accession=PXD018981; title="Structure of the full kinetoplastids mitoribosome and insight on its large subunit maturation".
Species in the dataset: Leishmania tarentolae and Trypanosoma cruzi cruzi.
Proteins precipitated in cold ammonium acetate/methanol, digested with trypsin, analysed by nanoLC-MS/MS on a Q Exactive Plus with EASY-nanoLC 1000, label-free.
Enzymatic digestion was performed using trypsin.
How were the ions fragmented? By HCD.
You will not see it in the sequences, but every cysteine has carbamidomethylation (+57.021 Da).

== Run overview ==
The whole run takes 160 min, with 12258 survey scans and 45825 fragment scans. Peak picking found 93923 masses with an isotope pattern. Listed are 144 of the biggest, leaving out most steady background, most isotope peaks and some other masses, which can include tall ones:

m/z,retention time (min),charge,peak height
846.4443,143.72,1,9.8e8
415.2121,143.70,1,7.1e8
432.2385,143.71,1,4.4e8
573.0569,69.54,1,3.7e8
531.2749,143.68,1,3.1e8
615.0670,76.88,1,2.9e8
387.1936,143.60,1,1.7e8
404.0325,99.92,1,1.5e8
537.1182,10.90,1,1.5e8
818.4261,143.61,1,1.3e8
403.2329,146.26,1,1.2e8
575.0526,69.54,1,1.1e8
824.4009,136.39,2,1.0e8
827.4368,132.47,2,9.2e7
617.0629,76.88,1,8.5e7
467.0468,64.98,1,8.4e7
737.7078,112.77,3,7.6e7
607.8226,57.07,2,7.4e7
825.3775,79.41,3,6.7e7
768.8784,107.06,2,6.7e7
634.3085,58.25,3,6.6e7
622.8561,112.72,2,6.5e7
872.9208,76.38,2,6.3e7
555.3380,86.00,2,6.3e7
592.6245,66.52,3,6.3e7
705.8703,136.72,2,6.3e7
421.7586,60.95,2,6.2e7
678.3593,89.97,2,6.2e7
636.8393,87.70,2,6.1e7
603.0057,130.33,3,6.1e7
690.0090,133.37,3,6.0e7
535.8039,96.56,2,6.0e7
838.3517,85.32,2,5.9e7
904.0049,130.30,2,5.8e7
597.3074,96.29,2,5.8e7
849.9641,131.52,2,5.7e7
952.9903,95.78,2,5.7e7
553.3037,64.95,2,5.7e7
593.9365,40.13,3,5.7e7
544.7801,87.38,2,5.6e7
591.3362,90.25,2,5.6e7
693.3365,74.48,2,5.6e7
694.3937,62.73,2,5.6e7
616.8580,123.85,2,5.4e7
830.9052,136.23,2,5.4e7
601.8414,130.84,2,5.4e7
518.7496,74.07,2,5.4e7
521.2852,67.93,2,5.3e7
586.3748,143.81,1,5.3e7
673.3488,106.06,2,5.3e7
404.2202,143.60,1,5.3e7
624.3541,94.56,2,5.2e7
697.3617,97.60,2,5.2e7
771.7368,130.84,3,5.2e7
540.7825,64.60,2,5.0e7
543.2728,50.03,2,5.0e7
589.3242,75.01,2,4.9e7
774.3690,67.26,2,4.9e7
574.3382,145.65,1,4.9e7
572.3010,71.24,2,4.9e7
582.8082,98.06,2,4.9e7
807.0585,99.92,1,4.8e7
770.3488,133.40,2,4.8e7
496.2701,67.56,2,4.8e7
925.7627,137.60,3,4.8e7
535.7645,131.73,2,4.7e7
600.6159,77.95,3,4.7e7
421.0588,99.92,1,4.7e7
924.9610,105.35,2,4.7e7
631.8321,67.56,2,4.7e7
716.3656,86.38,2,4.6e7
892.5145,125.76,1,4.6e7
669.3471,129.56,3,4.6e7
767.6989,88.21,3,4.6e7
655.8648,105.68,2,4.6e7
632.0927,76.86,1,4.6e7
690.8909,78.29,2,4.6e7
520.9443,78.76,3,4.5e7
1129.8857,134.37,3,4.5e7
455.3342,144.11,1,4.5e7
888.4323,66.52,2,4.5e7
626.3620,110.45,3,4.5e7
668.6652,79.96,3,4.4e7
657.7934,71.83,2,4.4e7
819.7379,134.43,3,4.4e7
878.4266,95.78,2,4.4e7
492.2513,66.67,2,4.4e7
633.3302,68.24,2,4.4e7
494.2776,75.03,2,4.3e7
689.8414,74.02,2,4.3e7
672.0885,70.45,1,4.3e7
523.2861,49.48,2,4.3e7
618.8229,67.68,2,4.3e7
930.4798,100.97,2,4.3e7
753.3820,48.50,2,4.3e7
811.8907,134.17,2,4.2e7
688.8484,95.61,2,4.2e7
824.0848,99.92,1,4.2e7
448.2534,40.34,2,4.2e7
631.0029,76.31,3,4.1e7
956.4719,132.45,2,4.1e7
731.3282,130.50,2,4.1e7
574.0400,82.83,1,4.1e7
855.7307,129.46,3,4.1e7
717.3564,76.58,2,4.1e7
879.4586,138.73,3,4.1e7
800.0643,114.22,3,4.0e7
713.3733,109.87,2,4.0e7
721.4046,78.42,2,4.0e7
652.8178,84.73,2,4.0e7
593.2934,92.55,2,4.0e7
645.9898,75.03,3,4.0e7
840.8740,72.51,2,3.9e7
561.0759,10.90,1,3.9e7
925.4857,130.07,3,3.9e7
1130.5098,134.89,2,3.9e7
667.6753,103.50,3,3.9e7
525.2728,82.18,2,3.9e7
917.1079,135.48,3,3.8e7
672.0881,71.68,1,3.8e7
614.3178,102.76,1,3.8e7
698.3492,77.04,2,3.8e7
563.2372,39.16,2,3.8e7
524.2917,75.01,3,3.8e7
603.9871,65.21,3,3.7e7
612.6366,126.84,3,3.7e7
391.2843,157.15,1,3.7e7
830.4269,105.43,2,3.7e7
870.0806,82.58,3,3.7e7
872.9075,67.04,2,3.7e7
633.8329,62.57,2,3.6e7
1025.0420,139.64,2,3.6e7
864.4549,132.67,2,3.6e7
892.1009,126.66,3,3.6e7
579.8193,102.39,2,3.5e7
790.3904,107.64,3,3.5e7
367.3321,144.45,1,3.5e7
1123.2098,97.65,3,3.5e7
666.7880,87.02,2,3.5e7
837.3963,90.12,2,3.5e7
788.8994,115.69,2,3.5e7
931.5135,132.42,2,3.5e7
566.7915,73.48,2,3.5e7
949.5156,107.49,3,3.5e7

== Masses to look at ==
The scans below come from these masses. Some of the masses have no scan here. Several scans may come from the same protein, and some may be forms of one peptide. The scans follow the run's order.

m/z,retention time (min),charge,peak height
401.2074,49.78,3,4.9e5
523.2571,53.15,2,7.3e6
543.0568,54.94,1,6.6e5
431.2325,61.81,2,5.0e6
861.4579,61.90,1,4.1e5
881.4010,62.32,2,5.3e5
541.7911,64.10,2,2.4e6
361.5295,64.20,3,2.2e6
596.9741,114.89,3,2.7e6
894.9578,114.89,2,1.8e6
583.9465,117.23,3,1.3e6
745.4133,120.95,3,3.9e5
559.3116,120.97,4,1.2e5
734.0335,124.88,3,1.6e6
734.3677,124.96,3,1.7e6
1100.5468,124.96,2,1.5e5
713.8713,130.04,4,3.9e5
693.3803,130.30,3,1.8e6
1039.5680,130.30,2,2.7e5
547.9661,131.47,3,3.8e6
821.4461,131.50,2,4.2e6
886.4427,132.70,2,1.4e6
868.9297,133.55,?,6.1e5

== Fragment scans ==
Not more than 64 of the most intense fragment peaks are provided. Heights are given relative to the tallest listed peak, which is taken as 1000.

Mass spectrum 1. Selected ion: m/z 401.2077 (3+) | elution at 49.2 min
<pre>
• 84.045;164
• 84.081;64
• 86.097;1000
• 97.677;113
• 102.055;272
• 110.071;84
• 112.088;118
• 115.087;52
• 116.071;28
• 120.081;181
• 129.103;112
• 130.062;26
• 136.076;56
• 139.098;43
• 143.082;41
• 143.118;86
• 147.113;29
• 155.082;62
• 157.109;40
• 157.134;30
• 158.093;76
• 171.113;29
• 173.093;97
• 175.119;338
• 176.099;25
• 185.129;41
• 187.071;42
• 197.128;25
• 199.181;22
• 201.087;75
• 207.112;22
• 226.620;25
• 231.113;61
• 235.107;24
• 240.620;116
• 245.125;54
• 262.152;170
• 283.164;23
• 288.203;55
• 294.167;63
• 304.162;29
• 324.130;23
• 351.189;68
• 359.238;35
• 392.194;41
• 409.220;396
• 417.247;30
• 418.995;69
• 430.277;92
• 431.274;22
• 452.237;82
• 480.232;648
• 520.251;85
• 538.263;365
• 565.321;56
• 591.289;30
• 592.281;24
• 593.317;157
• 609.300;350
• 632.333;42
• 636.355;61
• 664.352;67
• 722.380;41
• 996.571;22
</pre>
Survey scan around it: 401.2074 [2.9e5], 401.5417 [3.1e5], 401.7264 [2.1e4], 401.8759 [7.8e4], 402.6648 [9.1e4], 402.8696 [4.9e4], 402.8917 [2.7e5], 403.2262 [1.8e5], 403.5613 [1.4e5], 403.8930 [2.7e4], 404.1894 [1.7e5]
Possible peptides: {"RHGELAEFSR": "99%"}
Labelled peaks: 86.097 Imm-L/I; 480.232 b_4+; 409.220 y_3+; 538.263 y_4+; 609.300 y_5+; 175.119 y_1+; 102.055 Imm-E; 120.081 Imm-F; 262.152 y_2+; 84.045 Imm-E-H2O; 593.317 b_5+; 112.088 Imm-R-NH3; 240.620 b_4++; 173.093 int(AE-CO); 520.251 y_4-H2O+; 110.071 Imm-H; 452.237 a_4+; 158.093 y_1-NH3+; 201.087 int(AE); 351.189 b_3+; 664.352 b_6+; 294.167 b_2+; 636.355 a_6+; 565.321 a_5+; 245.125 y_2-NH3+; 187.071 int(GE); 722.380 y_6+; 392.194 y_3-NH3+; 185.129 int(LA); 157.109 y_1-H2O+; 591.289 y_5-H2O+; 157.134 int(LA-CO); 176.099 b_3++; 235.107 int(FS); 324.130 int(HGE); 207.112 int(FS-CO)

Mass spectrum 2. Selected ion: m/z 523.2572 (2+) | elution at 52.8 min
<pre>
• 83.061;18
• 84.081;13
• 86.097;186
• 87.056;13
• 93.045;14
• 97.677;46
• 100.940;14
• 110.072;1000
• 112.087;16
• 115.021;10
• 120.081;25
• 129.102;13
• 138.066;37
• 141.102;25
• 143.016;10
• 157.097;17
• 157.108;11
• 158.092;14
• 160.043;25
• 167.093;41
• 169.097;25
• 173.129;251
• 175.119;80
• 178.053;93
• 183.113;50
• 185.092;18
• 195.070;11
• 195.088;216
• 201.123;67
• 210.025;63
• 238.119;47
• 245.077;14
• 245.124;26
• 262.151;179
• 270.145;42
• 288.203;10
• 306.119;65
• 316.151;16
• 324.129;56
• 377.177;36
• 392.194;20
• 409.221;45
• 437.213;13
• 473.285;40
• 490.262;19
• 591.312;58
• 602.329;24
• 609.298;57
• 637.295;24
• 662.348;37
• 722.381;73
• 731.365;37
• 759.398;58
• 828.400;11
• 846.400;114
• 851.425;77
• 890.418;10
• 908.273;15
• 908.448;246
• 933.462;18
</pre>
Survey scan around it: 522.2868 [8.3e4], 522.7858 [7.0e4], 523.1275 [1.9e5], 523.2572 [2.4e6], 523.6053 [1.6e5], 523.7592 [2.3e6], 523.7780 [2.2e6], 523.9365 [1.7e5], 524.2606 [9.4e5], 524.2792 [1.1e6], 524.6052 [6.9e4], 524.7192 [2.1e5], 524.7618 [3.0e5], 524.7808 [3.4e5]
Compared with scan 1, this peptide measures about 156.10 Da lighter. The peaks in common include that scan's y_1+, y_2+, y_3+, y_5+ and y_6+. Moved by the same mass: scan 1's b_3+ to 195.088 (b_2+ here), b_4+ to 324.129 (b_3+ here), b_5+ to 437.213 (b_4+ here).
Possible peptides: {"HGELAEFSR": "99%"}
Labelled peaks: 110.072 Imm-H; 908.448 y_8+; 195.088 b_2+; 86.097 Imm-L/I; 262.151 y_2+; 175.119 y_1+; 851.425 y_7+; 722.381 y_6+; 306.119 b_3-H2O+; 609.298 y_5+; 324.129 b_3+; 409.221 y_3+; 167.093 a_2+; 245.124 y_2-NH3+; 120.081 Imm-F; 637.295 b_6+; 392.194 y_3-NH3+; 112.087 Imm-R-NH3; 158.092 y_1-NH3+; 437.213 b_4+; 157.108 y_1-H2O+
Another precursor seems to contribute: SLDEEGLQR (2+, m/z 523.76): 201.123 b_2+; 316.151 b_3+; 473.285 y_4+; 602.329 y_5+; 731.365 y_6+; 846.400 y_7+

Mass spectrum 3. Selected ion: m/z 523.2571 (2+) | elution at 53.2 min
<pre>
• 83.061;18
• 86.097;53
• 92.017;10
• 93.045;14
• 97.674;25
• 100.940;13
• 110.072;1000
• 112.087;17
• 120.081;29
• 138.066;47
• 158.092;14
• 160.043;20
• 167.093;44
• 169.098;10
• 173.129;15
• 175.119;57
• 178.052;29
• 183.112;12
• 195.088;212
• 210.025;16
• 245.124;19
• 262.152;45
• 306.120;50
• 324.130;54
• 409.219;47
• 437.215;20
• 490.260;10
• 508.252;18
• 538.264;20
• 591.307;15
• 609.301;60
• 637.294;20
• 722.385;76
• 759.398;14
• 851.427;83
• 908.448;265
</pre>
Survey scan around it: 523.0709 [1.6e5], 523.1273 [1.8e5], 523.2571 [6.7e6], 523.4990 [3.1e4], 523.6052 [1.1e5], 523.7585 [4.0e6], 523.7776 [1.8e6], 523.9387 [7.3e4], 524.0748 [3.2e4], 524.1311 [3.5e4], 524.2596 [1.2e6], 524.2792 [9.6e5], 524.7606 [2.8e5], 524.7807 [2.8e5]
Same precursor as scan 2 and at about the same time. Shared peaks include scan 2's b_6+, y_1+, y_2+, y_3+, y_5+, y_6+, y_7+ and y_8+.
Possible peptides: {"HGELAEFSR": "99%"}
Labelled peaks: 110.072 Imm-H; 908.448 y_8+; 195.088 b_2+; 851.427 y_7+; 722.385 y_6+; 609.301 y_5+; 175.119 y_1+; 324.130 b_3+; 86.097 Imm-L/I; 306.120 b_3-H2O+; 409.219 y_3+; 262.152 y_2+; 167.093 a_2+; 120.081 Imm-F; 538.264 y_4+; 637.294 b_6+; 437.215 b_4+; 245.124 y_2-NH3+; 508.252 b_5+; 112.087 Imm-R-NH3; 158.092 y_1-NH3+

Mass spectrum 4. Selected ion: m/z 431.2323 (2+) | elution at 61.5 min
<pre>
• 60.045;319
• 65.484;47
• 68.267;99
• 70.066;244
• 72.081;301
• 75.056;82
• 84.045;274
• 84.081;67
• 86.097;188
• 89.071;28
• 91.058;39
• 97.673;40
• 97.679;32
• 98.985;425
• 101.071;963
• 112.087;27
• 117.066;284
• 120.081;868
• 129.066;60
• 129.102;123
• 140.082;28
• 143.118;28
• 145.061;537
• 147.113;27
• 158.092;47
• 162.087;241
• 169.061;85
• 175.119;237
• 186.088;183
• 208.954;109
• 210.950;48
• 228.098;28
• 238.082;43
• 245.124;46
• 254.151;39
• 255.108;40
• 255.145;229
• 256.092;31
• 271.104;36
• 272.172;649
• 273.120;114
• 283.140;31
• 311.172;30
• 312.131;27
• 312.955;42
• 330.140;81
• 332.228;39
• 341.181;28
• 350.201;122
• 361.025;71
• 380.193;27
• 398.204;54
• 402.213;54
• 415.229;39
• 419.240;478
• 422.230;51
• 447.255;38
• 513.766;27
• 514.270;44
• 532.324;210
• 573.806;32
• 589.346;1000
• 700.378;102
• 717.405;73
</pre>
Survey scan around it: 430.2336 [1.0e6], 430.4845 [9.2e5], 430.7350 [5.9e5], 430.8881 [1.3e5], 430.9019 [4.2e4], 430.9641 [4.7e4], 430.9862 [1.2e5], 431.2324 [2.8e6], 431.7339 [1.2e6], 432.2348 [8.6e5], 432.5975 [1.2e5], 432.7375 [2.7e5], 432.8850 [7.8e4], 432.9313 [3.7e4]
Possible peptides: {"SGQGLFPR": "99%"}
Labelled peaks: 589.346 y_5+; 101.071 Imm-Q; 120.081 Imm-F; 272.172 y_2+; 145.061 b_2+; 419.240 y_3+; 60.045 a_1+; 117.066 a_2+; 84.045 Imm-Q-NH3; 70.066 Imm-P; 175.119 y_1+; 255.145 y_2-NH3+; 532.324 y_4+; 86.097 Imm-L/I; 186.088 int(GQ); 273.120 b_3+; 700.378 y_6-NH3+; 330.140 b_4+; 717.405 y_6+; 402.213 y_3-NH3+; 422.230 parent-H2O++; 158.092 y_1-NH3+; 245.124 a_3+; 255.108 b_3-H2O+; 256.092 b_3-NH3+; 312.131 b_4-H2O+; 112.087 Imm-R-NH3

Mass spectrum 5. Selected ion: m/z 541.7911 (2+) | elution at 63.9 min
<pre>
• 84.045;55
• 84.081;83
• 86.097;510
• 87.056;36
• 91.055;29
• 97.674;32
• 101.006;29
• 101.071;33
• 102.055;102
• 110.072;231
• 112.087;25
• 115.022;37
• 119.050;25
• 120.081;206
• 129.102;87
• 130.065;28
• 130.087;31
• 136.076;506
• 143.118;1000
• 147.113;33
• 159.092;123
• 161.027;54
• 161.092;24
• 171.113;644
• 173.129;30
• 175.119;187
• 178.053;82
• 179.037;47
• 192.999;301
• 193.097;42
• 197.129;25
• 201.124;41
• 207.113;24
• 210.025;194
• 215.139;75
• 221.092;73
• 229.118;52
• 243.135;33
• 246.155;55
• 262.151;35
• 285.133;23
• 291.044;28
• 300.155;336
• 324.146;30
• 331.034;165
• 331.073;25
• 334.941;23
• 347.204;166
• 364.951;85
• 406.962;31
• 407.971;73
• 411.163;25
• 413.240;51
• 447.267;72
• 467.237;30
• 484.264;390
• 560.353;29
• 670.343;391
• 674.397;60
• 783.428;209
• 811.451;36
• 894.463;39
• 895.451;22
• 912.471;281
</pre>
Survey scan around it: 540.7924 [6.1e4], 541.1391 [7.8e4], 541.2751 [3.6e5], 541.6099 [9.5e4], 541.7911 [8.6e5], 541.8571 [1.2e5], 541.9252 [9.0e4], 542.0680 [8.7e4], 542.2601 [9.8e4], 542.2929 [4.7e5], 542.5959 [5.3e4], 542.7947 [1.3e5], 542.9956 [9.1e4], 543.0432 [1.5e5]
Possible peptides: {"AVELWHTAR": "99%"}
Labelled peaks: 143.118 a_2+; 171.113 b_2+; 86.097 Imm-L/I; 670.343 y_5+; 484.264 y_4+; 300.155 b_3+; 912.471 y_7+; 110.072 Imm-H; 783.428 y_6+; 175.119 y_1+; 347.204 y_3+; 159.092 Imm-W; 102.055 Imm-E; 215.139 int(EL-CO); 246.155 y_2+; 84.045 Imm-E-H2O; 229.118 int(VE); 413.240 b_4+; 201.124 int(VE-CO); 894.463 y_7-H2O+; 243.135 int(EL); 467.237 y_4-NH3+; 324.146 int(WH); 112.087 Imm-R-NH3; 895.451 y_7-NH3+

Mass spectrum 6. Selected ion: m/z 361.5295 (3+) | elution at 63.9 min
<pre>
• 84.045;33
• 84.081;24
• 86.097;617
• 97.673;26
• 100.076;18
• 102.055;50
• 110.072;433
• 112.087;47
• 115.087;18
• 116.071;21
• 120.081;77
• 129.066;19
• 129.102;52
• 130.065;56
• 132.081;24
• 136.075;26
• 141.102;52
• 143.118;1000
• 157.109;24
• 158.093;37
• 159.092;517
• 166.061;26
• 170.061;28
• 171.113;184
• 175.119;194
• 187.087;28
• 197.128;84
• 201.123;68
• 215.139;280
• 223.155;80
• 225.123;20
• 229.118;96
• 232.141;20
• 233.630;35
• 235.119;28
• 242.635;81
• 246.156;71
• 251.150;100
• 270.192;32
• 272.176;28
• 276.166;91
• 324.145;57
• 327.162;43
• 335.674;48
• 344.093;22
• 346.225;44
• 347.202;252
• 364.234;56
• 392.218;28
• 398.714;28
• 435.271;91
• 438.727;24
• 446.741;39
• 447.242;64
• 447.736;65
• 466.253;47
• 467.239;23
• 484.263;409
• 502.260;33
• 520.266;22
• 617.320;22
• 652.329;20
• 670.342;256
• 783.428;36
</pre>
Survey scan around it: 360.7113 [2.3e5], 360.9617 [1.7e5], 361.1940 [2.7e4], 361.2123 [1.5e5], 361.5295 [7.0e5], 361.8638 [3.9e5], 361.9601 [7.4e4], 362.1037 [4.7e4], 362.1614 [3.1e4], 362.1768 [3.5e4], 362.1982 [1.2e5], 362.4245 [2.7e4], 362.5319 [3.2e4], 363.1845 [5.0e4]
Same neutral mass as scan 5, at another charge and at about the same time. Shared peaks include that scan's b_2+, y_1+, y_2+, y_3+, y_4+, y_5+ and y_6+.
Possible peptides: {"AVELWHTAR": "99%"}
Labelled peaks: 143.118 a_2+; 86.097 Imm-L/I; 159.092 Imm-W; 110.072 Imm-H; 484.263 y_4+; 670.342 y_5+; 347.202 y_3+; 175.119 y_1+; 171.113 b_2+; 229.118 int(VE); 242.635 y_4++; 246.156 y_2+; 201.123 int(VE-CO); 447.736 y_7-H2O++; 324.145 int(WH); 102.055 Imm-E; 335.674 y_5++; 466.253 y_4-H2O+; 112.087 Imm-R-NH3; 327.162 y_5-NH3++; 158.093 y_1-NH3+; 783.428 y_6+; 233.630 y_4-H2O++; 84.045 Imm-E-H2O; 392.218 y_6++; 157.109 y_1-H2O+; 467.239 y_4-NH3+; 652.329 y_5-H2O+

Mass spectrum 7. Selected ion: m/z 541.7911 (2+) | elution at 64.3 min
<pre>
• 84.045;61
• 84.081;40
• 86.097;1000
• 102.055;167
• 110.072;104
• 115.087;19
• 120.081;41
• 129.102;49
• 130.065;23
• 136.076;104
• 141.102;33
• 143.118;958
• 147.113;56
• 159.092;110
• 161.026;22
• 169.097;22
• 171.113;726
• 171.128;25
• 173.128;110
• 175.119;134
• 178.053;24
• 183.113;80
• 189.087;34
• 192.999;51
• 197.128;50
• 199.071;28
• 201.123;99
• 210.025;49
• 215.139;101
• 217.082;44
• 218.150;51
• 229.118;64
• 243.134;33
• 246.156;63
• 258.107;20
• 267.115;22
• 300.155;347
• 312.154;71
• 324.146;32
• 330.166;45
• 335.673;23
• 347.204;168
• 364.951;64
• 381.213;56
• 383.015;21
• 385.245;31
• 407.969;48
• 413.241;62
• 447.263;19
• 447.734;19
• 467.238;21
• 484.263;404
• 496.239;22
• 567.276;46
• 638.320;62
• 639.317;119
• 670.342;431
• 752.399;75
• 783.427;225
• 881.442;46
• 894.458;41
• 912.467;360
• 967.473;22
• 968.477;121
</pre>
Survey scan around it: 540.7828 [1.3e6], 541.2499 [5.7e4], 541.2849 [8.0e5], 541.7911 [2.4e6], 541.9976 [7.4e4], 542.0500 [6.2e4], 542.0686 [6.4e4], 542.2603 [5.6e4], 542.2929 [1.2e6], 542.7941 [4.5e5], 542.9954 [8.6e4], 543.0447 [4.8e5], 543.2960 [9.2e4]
Same precursor as scan 5 and at about the same time. The peaks in common include that scan's b_4+, y_1+, y_2+, y_3+, y_4+, y_5+, y_6+ and y_7+.
Possible peptides: {"AVELWHTAR": "99%"}
Labelled peaks: 86.097 Imm-L/I; 143.118 a_2+; 171.113 b_2+; 670.342 y_5+; 484.263 y_4+; 912.467 y_7+; 300.155 b_3+; 783.427 y_6+; 347.204 y_3+; 102.055 Imm-E; 175.119 y_1+; 159.092 Imm-W; 110.072 Imm-H; 215.139 int(EL-CO); 229.118 int(VE); 246.156 y_2+; 413.241 b_4+; 84.045 Imm-E-H2O; 894.458 y_7-H2O+; 243.134 int(EL); 324.146 int(WH); 385.245 a_4+; 335.673 y_5++; 467.238 y_4-NH3+; 447.734 y_7-H2O++
Another precursor seems to contribute: ISEIAADYAK (2+, m/z 540.78): 147.113 y_1+; 201.123 b_2+; 218.150 y_2+; 330.166 b_3+; 381.213 y_3+; 496.239 y_4+; 567.276 y_5+; 967.473 y_9+

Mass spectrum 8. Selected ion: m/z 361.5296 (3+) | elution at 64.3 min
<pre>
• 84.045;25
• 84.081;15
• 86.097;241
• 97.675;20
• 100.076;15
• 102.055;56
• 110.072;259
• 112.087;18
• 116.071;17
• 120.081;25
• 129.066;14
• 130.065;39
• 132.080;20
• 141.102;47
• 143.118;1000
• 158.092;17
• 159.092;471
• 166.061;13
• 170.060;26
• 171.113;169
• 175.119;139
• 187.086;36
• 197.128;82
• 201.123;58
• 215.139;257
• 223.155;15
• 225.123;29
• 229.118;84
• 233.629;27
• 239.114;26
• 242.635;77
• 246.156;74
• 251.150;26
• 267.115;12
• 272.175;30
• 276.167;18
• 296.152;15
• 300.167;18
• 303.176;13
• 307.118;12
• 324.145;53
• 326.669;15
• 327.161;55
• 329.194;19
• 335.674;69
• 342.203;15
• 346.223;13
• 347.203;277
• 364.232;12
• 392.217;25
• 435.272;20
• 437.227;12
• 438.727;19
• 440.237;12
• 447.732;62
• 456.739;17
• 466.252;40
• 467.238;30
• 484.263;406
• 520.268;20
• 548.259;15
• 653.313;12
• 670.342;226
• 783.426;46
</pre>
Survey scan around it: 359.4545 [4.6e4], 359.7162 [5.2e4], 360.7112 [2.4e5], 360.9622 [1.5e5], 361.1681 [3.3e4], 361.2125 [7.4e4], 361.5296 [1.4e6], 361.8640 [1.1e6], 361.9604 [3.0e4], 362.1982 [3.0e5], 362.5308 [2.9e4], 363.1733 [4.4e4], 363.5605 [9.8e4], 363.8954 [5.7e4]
Same precursor as scan 6 and at about the same time. Shared peaks include scan 6's y_2+, y_3+, y_4+, y_4++, y_5+, y_5++, y_6+ and y_6++.
Possible peptides: {"AVELWHTAR": "99%"}
Labelled peaks: 143.118 a_2+; 159.092 Imm-W; 484.263 y_4+; 347.203 y_3+; 110.072 Imm-H; 86.097 Imm-L/I; 670.342 y_5+; 171.113 b_2+; 175.119 y_1+; 229.118 int(VE); 242.635 y_4++; 246.156 y_2+; 335.674 y_5++; 447.732 y_7-H2O++; 201.123 int(VE-CO); 102.055 Imm-E; 327.161 y_5-NH3++; 324.145 int(WH); 783.426 y_6+; 466.252 y_4-H2O+; 467.238 y_4-NH3+; 233.629 y_4-H2O++; 239.114 int(HT); 392.217 y_6++; 84.045 Imm-E-H2O; 329.194 y_3-H2O+; 112.087 Imm-R-NH3; 158.092 y_1-NH3+; 456.739 y_7++; 326.669 y_5-H2O++; 342.203 int(VEL); 296.152 int(WH-CO); 653.313 y_5-NH3+; 437.227 int(LWH)

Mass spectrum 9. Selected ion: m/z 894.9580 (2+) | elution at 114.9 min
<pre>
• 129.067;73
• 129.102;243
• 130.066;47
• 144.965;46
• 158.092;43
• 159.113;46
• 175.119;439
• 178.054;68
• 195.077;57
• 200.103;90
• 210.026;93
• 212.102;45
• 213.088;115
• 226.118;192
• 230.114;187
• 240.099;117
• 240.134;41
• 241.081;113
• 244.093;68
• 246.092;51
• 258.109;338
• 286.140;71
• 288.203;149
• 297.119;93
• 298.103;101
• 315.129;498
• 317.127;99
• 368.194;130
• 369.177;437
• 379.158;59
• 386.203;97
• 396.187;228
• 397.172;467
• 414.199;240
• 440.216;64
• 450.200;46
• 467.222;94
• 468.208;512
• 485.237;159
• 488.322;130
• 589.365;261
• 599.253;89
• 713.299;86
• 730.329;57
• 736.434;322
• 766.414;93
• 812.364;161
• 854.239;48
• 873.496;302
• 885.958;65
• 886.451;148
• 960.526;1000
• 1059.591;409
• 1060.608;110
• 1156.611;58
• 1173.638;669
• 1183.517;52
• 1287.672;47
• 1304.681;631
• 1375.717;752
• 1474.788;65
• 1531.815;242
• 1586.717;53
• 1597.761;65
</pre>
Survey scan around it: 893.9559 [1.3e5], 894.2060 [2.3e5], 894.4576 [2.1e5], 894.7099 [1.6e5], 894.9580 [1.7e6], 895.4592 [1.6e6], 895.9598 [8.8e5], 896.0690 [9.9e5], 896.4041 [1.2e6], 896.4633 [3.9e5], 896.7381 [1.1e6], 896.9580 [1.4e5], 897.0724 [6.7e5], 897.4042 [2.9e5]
Possible peptides: {"QEGVAMNVSHFTSILR": "99%"}
Labelled peaks: 960.526 y_8+; 1375.717 y_12+; 1173.638 y_10+; 1304.681 y_11+; 468.208 b_5-NH3+; 315.129 b_3+; 397.172 b_4-NH3+; 175.119 y_1+; 1059.591 y_9+; 258.109 b_2+; 736.434 y_6+; 873.496 y_7+; 589.365 y_5+; 1531.815 y_14+; 414.199 b_4+; 396.187 b_4-H2O+; 230.114 a_2+; 812.364 b_8-NH3+; 485.237 b_5+; 288.203 y_2+; 886.451 parent-NH3++; 488.322 y_4+; 240.099 b_2-H2O+; 241.081 b_2-NH3+; 298.103 b_3-NH3+; 317.127 int(AMN); 386.203 a_4+; 467.222 b_5-H2O+; 297.119 b_3-H2O+; 766.414 y_14++; 599.253 b_6-NH3+; 713.299 b_7-NH3+; 286.140 int(EGV); 1474.788 y_13+; 1597.761 b_15-NH3+; 885.958 parent-H2O++; 1156.611 y_10-NH3+; 1183.517 b_11-NH3+; 246.092 int(MN); 158.092 y_1-NH3+

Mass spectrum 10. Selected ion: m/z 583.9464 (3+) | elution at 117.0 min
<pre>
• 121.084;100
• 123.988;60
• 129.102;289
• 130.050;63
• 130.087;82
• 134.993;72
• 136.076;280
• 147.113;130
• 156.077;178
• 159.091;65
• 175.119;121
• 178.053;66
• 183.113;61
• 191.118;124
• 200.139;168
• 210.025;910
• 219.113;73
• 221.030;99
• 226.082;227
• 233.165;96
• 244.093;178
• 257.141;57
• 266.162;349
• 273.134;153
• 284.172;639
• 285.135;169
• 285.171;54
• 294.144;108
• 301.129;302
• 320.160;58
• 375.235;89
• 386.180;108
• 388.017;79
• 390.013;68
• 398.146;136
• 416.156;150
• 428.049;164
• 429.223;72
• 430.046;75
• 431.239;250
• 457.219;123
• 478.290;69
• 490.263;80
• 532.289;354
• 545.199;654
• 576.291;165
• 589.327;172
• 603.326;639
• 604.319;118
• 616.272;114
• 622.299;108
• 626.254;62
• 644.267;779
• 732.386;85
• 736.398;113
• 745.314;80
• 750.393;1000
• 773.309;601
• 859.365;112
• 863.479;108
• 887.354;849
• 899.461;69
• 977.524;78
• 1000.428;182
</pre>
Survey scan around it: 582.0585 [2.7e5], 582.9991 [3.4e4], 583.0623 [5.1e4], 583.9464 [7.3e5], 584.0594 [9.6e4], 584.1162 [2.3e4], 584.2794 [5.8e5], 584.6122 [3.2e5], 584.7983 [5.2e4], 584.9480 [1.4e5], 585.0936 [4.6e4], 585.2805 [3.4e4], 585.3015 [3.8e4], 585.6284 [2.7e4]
Possible peptides: {"HYDEVENIFATFHK": "99%"}
Labelled peaks: 750.393 y_6+; 887.354 b_7+; 644.267 b_5+; 545.199 b_4+; 284.172 y_2+; 603.326 y_5+; 773.309 b_6+; 532.289 y_4+; 266.162 y_2-H2O+; 301.129 b_2+; 129.102 y_1-H2O+; 136.076 Imm-Y; 431.239 y_3+; 226.082 int(EN-H2O); 1000.428 b_8+; 244.093 int(EN); 285.135 int(FH); 273.134 a_2+; 416.156 b_3+; 398.146 b_3-H2O+; 147.113 y_1+; 191.118 int(FA-CO); 457.219 int(ATFH); 616.272 a_5+; 386.180 int(TFH); 863.479 y_7+; 732.386 y_6-H2O+; 130.087 y_1-NH3+; 745.314 a_6+; 977.524 y_8+; 219.113 int(FA); 626.254 b_5-H2O+; 320.160 int(FAT); 257.141 int(FH-CO)

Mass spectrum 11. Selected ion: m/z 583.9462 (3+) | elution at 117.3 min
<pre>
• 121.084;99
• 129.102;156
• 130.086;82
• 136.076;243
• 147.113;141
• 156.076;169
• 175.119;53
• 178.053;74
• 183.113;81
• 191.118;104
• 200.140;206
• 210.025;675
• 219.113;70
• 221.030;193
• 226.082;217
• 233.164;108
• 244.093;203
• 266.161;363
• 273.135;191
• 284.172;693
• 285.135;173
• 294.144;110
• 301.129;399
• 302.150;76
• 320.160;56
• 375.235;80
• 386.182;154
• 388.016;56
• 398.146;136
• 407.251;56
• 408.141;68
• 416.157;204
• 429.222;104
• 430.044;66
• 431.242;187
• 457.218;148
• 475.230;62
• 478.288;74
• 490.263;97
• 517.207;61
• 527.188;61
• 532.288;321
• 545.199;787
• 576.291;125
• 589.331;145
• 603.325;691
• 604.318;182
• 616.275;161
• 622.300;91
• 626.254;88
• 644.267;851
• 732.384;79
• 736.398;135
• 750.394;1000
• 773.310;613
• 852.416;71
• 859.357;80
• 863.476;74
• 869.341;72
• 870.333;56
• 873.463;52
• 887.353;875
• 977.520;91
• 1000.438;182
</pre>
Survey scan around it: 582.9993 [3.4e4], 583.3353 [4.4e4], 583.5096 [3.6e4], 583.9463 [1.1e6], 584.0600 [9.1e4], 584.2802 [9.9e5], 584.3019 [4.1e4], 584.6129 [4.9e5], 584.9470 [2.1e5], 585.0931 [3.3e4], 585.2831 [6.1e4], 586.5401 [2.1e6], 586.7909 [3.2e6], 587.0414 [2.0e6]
Same precursor as scan 10 and at about the same time. Shared peaks include that scan's y_1+, y_2+, y_3+, y_4+, y_5+, y_6+, y_7+ and y_8+.
Possible peptides: {"HYDEVENIFATFHK": "99%"}
Labelled peaks: 750.394 y_6+; 887.353 b_7+; 644.267 b_5+; 545.199 b_4+; 284.172 y_2+; 603.325 y_5+; 773.310 b_6+; 301.129 b_2+; 266.161 y_2-H2O+; 532.288 y_4+; 136.076 Imm-Y; 226.082 int(EN-H2O); 416.157 b_3+; 244.093 int(EN); 273.135 a_2+; 431.242 y_3+; 1000.438 b_8+; 285.135 int(FH); 616.275 a_5+; 129.102 y_1-H2O+; 386.182 int(TFH); 457.218 int(ATFH); 147.113 y_1+; 398.146 b_3-H2O+; 191.118 int(FA-CO); 977.520 y_8+; 626.254 b_5-H2O+; 130.086 y_1-NH3+; 859.357 a_7+; 732.384 y_6-H2O+; 302.150 int(FAT-H2O); 863.476 y_7+; 869.341 b_7-H2O+; 219.113 int(FA); 408.141 int(YDE); 527.188 b_4-H2O+; 517.207 a_4+; 320.160 int(FAT); 870.333 b_7-NH3+

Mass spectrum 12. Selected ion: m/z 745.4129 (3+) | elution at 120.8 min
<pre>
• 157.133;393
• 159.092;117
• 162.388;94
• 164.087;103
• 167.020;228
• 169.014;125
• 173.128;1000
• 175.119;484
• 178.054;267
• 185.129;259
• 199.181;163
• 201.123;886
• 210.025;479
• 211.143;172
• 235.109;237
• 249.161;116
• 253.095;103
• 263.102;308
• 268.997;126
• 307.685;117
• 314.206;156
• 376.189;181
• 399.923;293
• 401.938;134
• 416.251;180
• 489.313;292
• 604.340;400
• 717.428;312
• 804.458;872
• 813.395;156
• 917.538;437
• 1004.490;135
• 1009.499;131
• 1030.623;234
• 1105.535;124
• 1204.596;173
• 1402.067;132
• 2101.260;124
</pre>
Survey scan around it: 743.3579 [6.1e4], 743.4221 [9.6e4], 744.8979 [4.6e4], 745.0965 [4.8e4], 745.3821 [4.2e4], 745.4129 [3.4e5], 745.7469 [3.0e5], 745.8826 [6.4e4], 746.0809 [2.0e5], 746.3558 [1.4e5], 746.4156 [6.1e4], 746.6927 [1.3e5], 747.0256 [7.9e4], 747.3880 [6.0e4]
Possible peptides: {"SLLSTSDKADSVLLSLDVSKR": "99%"}
Labelled peaks: 173.128 a_2+; 201.123 b_2+; 804.458 y_7+; 175.119 y_1+; 917.538 y_8+; 604.340 y_5+; 717.428 y_6+; 489.313 y_4+; 1030.623 y_9+; 1204.596 b_12+; 314.206 b_3+; 1105.535 b_11+

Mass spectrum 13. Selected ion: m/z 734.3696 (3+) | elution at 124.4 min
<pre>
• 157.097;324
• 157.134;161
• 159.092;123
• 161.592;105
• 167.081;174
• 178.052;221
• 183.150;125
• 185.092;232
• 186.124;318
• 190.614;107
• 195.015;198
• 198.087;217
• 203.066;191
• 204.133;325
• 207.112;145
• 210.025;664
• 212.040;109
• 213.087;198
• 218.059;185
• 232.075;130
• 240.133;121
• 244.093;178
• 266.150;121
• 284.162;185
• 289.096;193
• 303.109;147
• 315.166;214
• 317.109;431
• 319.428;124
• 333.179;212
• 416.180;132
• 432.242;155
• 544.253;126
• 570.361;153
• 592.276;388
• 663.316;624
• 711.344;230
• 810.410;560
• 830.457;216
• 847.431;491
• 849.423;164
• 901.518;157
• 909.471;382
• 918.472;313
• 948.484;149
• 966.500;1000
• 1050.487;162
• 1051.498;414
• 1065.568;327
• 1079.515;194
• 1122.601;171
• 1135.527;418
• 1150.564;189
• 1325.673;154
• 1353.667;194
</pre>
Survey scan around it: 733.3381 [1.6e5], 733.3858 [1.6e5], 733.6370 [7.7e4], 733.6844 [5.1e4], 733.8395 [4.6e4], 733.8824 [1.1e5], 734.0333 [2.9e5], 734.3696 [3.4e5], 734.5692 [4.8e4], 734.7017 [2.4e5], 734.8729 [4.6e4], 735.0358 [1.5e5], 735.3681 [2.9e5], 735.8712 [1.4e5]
Possible peptides: {"ENVRPDVVGVGCALAACVEGK picked at isotope +1": "99%"}
Labelled peaks: 966.500 b_9+; 663.316 y_6+; 810.410 b_7+; 847.431 y_8+; 1135.527 y_11+; 592.276 y_5+; 909.471 b_8+; 1065.568 b_10+; 204.133 y_2+; 157.097 int(VG); 186.124 y_2-H2O+; 918.472 y_9+; 185.092 int(PD-CO); 711.344 b_6+; 315.166 a_3+; 333.179 y_3+; 213.087 int(PD); 1353.667 b_13+; 289.096 int(GCA); 218.059 int(GC); 244.093 b_2+; 1122.601 b_11+; 432.242 y_4+; 948.484 b_9-H2O+; 232.075 int(CA)

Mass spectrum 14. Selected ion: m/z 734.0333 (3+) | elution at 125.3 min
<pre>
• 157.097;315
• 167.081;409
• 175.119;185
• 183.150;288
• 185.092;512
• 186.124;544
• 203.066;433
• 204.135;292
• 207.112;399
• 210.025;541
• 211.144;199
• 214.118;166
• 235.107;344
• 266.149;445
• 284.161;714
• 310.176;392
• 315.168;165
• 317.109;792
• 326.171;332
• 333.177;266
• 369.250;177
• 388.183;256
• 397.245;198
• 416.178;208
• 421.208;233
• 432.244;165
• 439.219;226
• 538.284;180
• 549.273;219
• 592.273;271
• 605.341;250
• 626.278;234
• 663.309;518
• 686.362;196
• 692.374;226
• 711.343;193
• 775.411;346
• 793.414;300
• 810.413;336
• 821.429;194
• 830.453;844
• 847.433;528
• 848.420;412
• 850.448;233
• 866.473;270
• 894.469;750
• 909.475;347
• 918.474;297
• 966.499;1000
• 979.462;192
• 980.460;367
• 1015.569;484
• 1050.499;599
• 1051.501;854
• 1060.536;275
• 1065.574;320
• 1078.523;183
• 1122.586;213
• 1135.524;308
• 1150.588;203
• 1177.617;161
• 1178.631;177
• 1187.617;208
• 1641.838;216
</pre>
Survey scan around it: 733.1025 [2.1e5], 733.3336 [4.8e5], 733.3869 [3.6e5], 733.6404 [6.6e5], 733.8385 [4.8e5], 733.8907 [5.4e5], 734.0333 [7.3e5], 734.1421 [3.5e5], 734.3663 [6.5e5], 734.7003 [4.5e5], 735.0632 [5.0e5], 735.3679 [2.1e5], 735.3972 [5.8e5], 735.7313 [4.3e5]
Possible peptides: {"ENVRPDVVGVGCALAACVEGK": "99%"}
Labelled peaks: 966.499 b_9+; 186.124 y_2-H2O+; 847.433 y_8+; 663.309 y_6+; 909.475 b_8+; 810.413 b_7+; 1065.574 b_10+; 1135.524 y_11+; 918.474 y_9+; 204.135 y_2+; 592.273 y_5+; 333.177 y_3+; 1122.586 b_11+; 711.343 b_6+; 1078.523 y_10+; 214.118 int(GVG); 315.168 a_3+; 432.244 y_4+

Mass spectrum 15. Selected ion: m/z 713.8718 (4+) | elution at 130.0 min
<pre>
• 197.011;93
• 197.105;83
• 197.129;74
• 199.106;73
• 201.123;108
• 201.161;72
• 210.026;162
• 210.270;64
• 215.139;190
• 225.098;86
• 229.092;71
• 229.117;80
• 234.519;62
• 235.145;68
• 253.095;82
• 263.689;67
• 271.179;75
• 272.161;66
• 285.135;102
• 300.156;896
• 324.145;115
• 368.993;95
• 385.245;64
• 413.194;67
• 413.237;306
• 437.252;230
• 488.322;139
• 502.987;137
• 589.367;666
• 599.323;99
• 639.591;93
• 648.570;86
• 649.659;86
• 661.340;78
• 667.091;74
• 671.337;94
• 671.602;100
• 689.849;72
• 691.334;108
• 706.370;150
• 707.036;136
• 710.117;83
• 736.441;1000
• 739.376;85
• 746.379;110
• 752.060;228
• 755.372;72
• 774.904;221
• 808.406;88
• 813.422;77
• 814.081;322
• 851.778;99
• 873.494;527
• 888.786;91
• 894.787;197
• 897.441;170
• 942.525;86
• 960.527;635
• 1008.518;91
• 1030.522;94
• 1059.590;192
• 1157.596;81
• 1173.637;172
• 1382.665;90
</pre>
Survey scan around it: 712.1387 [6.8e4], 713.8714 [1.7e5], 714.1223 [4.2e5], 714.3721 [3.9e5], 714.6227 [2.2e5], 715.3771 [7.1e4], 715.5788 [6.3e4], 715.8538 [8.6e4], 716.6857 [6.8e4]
Against scan 9, the neutral mass is about 1063.56 Da heavier. Recurring here: scan 9's y_4+, y_5+, y_6+, y_7+, y_8+, y_9+ and y_10+.
Possible peptides: {"AVELWHTARQEGVAMNVSHFTSILR": "99%"}
Labelled peaks: 736.441 y_6+; 300.156 b_3+; 589.367 y_5+; 960.527 y_8+; 873.494 y_7+; 814.081 y_21+++; 413.237 b_4+; 437.252 y_7++; 752.060 y_20+++; 774.904 b_14++; 894.787 y_23+++; 1059.590 y_9+; 1173.637 y_10+; 897.441 b_16++; 706.370 y_19+++; 488.322 y_4+; 324.145 int(WH); 201.123 int(SI); 285.135 int(HF); 851.778 y_22+++; 599.323 b_5+; 1008.518 y_18++; 942.525 y_8-H2O+; 225.098 int(SH); 739.376 b_13++; 197.105 int(SH-CO); 229.117 int(VE); 661.340 b_11++; 271.179 y_2-NH3+; 755.372 b_20+++; 689.849 b_12++; 272.161 a_3+; 385.245 a_4+

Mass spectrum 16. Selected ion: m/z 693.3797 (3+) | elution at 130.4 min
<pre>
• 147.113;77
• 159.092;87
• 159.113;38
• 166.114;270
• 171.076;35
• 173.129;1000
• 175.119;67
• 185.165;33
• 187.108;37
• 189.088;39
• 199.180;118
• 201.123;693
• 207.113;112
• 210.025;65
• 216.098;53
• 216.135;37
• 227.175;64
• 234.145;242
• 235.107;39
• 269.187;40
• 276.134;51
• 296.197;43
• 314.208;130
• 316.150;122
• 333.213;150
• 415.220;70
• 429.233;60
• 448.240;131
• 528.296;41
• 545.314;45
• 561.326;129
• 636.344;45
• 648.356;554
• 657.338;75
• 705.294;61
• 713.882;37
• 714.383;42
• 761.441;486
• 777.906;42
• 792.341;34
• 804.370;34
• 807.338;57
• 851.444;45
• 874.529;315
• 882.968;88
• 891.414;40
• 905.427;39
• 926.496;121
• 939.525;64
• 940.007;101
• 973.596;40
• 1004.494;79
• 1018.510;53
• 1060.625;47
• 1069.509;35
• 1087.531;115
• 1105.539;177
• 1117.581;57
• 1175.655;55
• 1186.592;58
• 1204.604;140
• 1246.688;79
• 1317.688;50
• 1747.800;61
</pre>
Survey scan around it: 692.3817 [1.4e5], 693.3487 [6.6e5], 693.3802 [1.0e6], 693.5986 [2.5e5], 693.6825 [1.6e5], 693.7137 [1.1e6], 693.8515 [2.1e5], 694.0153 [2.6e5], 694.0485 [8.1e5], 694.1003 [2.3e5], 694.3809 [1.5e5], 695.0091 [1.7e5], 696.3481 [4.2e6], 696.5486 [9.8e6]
Compared with scan 12, this peptide measures about 156.10 Da lighter. Recurring here: scan 12's b_2+, b_3+, b_11+ and b_12+. Moved by the same mass: that scan's y_4+ to 333.213 (y_3+ here), y_5+ to 448.240 (y_4+ here), y_6+ to 561.326 (y_5+ here), y_7+ to 648.356 (y_6+ here), y_8+ to 761.441 (y_7+ here).
Possible peptides: {"SLLSTSDKADSVLLSLDVSK": "99%"}
Labelled peaks: 173.129 a_2+; 201.123 b_2+; 648.356 y_6+; 761.441 y_7+; 874.529 y_8+; 234.145 y_2+; 1105.539 b_11+; 333.213 y_3+; 1204.604 b_12+; 448.240 y_4+; 314.208 b_3+; 561.326 y_5+; 316.150 int(SLD); 199.180 int(LL-CO); 1087.531 b_11-H2O+; 882.968 y_17++; 1246.688 y_12+; 147.113 y_1+; 415.220 int(DSVL); 227.175 int(LL); 429.233 int(LSLD); 1186.592 b_12-H2O+; 1175.655 y_11+; 1018.510 b_10+; 1317.688 b_13+; 1060.625 y_10+; 296.197 b_3-H2O+; 973.596 y_9+; 189.088 int(ST); 159.113 int(SV-CO); 216.135 y_2-H2O+; 187.108 int(SV); 171.076 int(ST-H2O)

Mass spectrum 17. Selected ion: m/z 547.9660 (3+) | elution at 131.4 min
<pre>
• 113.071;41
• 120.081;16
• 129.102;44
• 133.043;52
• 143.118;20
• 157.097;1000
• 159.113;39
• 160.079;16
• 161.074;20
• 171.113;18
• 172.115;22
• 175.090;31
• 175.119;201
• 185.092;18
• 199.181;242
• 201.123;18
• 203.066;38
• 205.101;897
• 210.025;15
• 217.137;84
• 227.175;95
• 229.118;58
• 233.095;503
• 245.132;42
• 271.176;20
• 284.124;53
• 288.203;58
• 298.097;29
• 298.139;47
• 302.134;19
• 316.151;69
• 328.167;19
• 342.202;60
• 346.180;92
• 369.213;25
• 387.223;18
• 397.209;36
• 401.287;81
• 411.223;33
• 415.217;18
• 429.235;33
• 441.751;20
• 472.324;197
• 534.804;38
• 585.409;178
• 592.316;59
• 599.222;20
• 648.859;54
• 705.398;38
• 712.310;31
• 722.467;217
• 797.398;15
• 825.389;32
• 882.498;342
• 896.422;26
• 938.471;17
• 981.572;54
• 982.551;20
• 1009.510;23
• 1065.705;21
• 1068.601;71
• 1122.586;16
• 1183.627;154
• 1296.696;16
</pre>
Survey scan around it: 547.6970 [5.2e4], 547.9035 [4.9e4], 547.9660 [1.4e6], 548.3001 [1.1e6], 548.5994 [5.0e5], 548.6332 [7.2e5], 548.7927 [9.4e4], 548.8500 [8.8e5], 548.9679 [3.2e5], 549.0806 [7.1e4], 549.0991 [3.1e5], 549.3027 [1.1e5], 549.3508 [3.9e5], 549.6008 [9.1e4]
Possible peptides: {"TMLLDSVCHLALIR": "99%"}
Labelled peaks: 205.101 a_2+; 233.095 b_2+; 882.498 y_7+; 199.181 int(LL-CO); 722.467 y_6+; 175.119 y_1+; 472.324 y_4+; 585.409 y_5+; 1183.627 y_10+; 227.175 int(LL); 346.180 b_3+; 217.137 int(ML-CO); 401.287 y_3+; 1068.601 y_9+; 316.151 int(LDS); 342.202 int(LLD); 592.316 y_10++; 229.118 int(LD); 288.203 y_2+; 981.572 y_8+; 648.859 y_11++; 284.124 int(DSV-H2O); 133.043 Imm-C(cam); 298.139 int(LDS-H2O); 245.132 int(ML); 203.066 int(DS); 705.398 y_12++; 534.804 y_9++; 429.235 int(LLDS); 298.097 int(CH); 441.751 y_7++; 271.176 y_2-NH3+; 328.167 b_3-H2O+; 302.134 int(DSV); 201.123 int(LD-CO); 415.217 int(LDSV)

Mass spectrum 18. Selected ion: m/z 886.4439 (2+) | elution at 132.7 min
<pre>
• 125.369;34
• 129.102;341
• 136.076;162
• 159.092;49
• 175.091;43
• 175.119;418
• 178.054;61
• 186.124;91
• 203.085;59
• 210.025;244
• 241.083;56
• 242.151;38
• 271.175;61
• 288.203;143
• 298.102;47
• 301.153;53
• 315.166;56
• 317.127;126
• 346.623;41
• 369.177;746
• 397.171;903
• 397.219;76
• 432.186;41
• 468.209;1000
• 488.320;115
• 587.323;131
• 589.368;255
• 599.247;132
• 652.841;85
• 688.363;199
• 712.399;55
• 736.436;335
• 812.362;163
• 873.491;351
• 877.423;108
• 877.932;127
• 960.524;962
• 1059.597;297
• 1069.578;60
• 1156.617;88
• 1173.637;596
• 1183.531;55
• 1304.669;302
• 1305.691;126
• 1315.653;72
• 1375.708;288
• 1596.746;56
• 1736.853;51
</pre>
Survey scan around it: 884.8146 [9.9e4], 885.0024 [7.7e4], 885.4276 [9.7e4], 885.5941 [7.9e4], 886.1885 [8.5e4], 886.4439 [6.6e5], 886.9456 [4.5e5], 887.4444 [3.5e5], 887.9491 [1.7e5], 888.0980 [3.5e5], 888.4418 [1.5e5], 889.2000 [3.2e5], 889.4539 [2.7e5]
Relative to scan 9, the neutral mass is about 17.03 Da lighter. Recurring here: that scan's y_5+, y_6+, y_7+, y_8+, y_9+, y_10+, y_11+ and y_12+. Shifted by that mass: scan 9's b_2+ to 241.083, b_3+ to 298.102, b_4+ to 397.171, b_5+ to 468.209.
Possible peptides: {"[Gln->pyro-Glu]-QEGVAMNVSHFTSILR": "99%"}
Labelled peaks: 468.209 b_5+; 960.524 y_8+; 397.171 b_4+; 369.177 a_4+; 1173.637 y_10+; 175.119 y_1+; 873.491 y_7+; 736.436 y_6+; 1304.669 y_11+; 1059.597 y_9+; 1375.708 y_12+; 589.368 y_5+; 688.363 y_12++; 812.362 b_8+; 288.203 y_2+; 599.247 b_6+; 587.323 y_10++; 877.932 parent-NH3++; 317.127 int(AMN); 488.320 y_4+; 1156.617 y_10-NH3+; 652.841 y_11++; 271.175 y_2-NH3+; 203.085 int(AM); 241.083 b_2+; 1183.531 b_11+; 301.153 int(NVS); 298.102 b_3+; 175.091 int(AM-CO)

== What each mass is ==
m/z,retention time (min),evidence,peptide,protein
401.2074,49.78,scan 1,RHGELAEFSR,Pentacotripeptide-repeat region of PRORP domain-containing protein (A0A640KJ81)
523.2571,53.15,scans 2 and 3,HGELAEFSR,Pentacotripeptide-repeat region of PRORP domain-containing protein (A0A640KJ81)
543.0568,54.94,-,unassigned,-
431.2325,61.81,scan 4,SGQGLFPR,Pentacotripeptide-repeat region of PRORP domain-containing protein (A0A640KJ81)
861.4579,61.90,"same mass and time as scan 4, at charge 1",SGQGLFPR,Pentacotripeptide-repeat region of PRORP domain-containing protein (A0A640KJ81)
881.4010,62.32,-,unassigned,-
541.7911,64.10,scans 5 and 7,AVELWHTAR,Pentacotripeptide-repeat region of PRORP domain-containing protein (A0A640KJ81)
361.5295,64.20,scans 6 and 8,AVELWHTAR,Pentacotripeptide-repeat region of PRORP domain-containing protein (A0A640KJ81)
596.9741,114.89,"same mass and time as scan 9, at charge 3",QEGVAMNVSHFTSILR,Pentacotripeptide-repeat region of PRORP domain-containing protein (A0A640KJ81)
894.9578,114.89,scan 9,QEGVAMNVSHFTSILR,Pentacotripeptide-repeat region of PRORP domain-containing protein (A0A640KJ81)
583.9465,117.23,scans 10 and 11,HYDEVENIFATFHK,Pentacotripeptide-repeat region of PRORP domain-containing protein (A0A640KJ81)
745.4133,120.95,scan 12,SLLSTSDKADSVLLSLDVSKR,Pentacotripeptide-repeat region of PRORP domain-containing protein (A0A640KJ81)
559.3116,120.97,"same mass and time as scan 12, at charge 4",SLLSTSDKADSVLLSLDVSKR,Pentacotripeptide-repeat region of PRORP domain-containing protein (A0A640KJ81)
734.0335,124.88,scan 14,ENVRPDVVGVGCALAACVEGK,Pentacotripeptide-repeat region of PRORP domain-containing protein (A0A640KJ81)
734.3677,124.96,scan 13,ENVRPDVVGVGCALAACVEGK picked at isotope +1,Pentacotripeptide-repeat region of PRORP domain-containing protein (A0A640KJ81)
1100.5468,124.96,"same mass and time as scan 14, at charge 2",ENVRPDVVGVGCALAACVEGK,Pentacotripeptide-repeat region of PRORP domain-containing protein (A0A640KJ81)
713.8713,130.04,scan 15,AVELWHTARQEGVAMNVSHFTSILR,Pentacotripeptide-repeat region of PRORP domain-containing protein (A0A640KJ81)
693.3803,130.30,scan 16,SLLSTSDKADSVLLSLDVSK,Pentacotripeptide-repeat region of PRORP domain-containing protein (A0A640KJ81)
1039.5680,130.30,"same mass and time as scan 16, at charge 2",SLLSTSDKADSVLLSLDVSK,Pentacotripeptide-repeat region of PRORP domain-containing protein (A0A640KJ81)
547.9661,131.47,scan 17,TMLLDSVCHLALIR,Pentacotripeptide-repeat region of PRORP domain-containing protein (A0A640KJ81)
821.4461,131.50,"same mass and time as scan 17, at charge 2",TMLLDSVCHLALIR,Pentacotripeptide-repeat region of PRORP domain-containing protein (A0A640KJ81)
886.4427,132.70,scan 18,[Gln->pyro-Glu]-QEGVAMNVSHFTSILR,Pentacotripeptide-repeat region of PRORP domain-containing protein (A0A640KJ81)
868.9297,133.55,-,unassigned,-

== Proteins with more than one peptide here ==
- Scans 1, 2, 3, 4, 5, 6, 7, 8, 9, 10, 11, 12, 13, 14, 15, 16, 17 and 18: 11 peptides of Pentacotripeptide-repeat region of PRORP domain-containing protein (LtaPh_2423600, A0A640KJ81). These scans cover residues 182-189, 219-243, 264-312 and 386-416 of its 422 residues.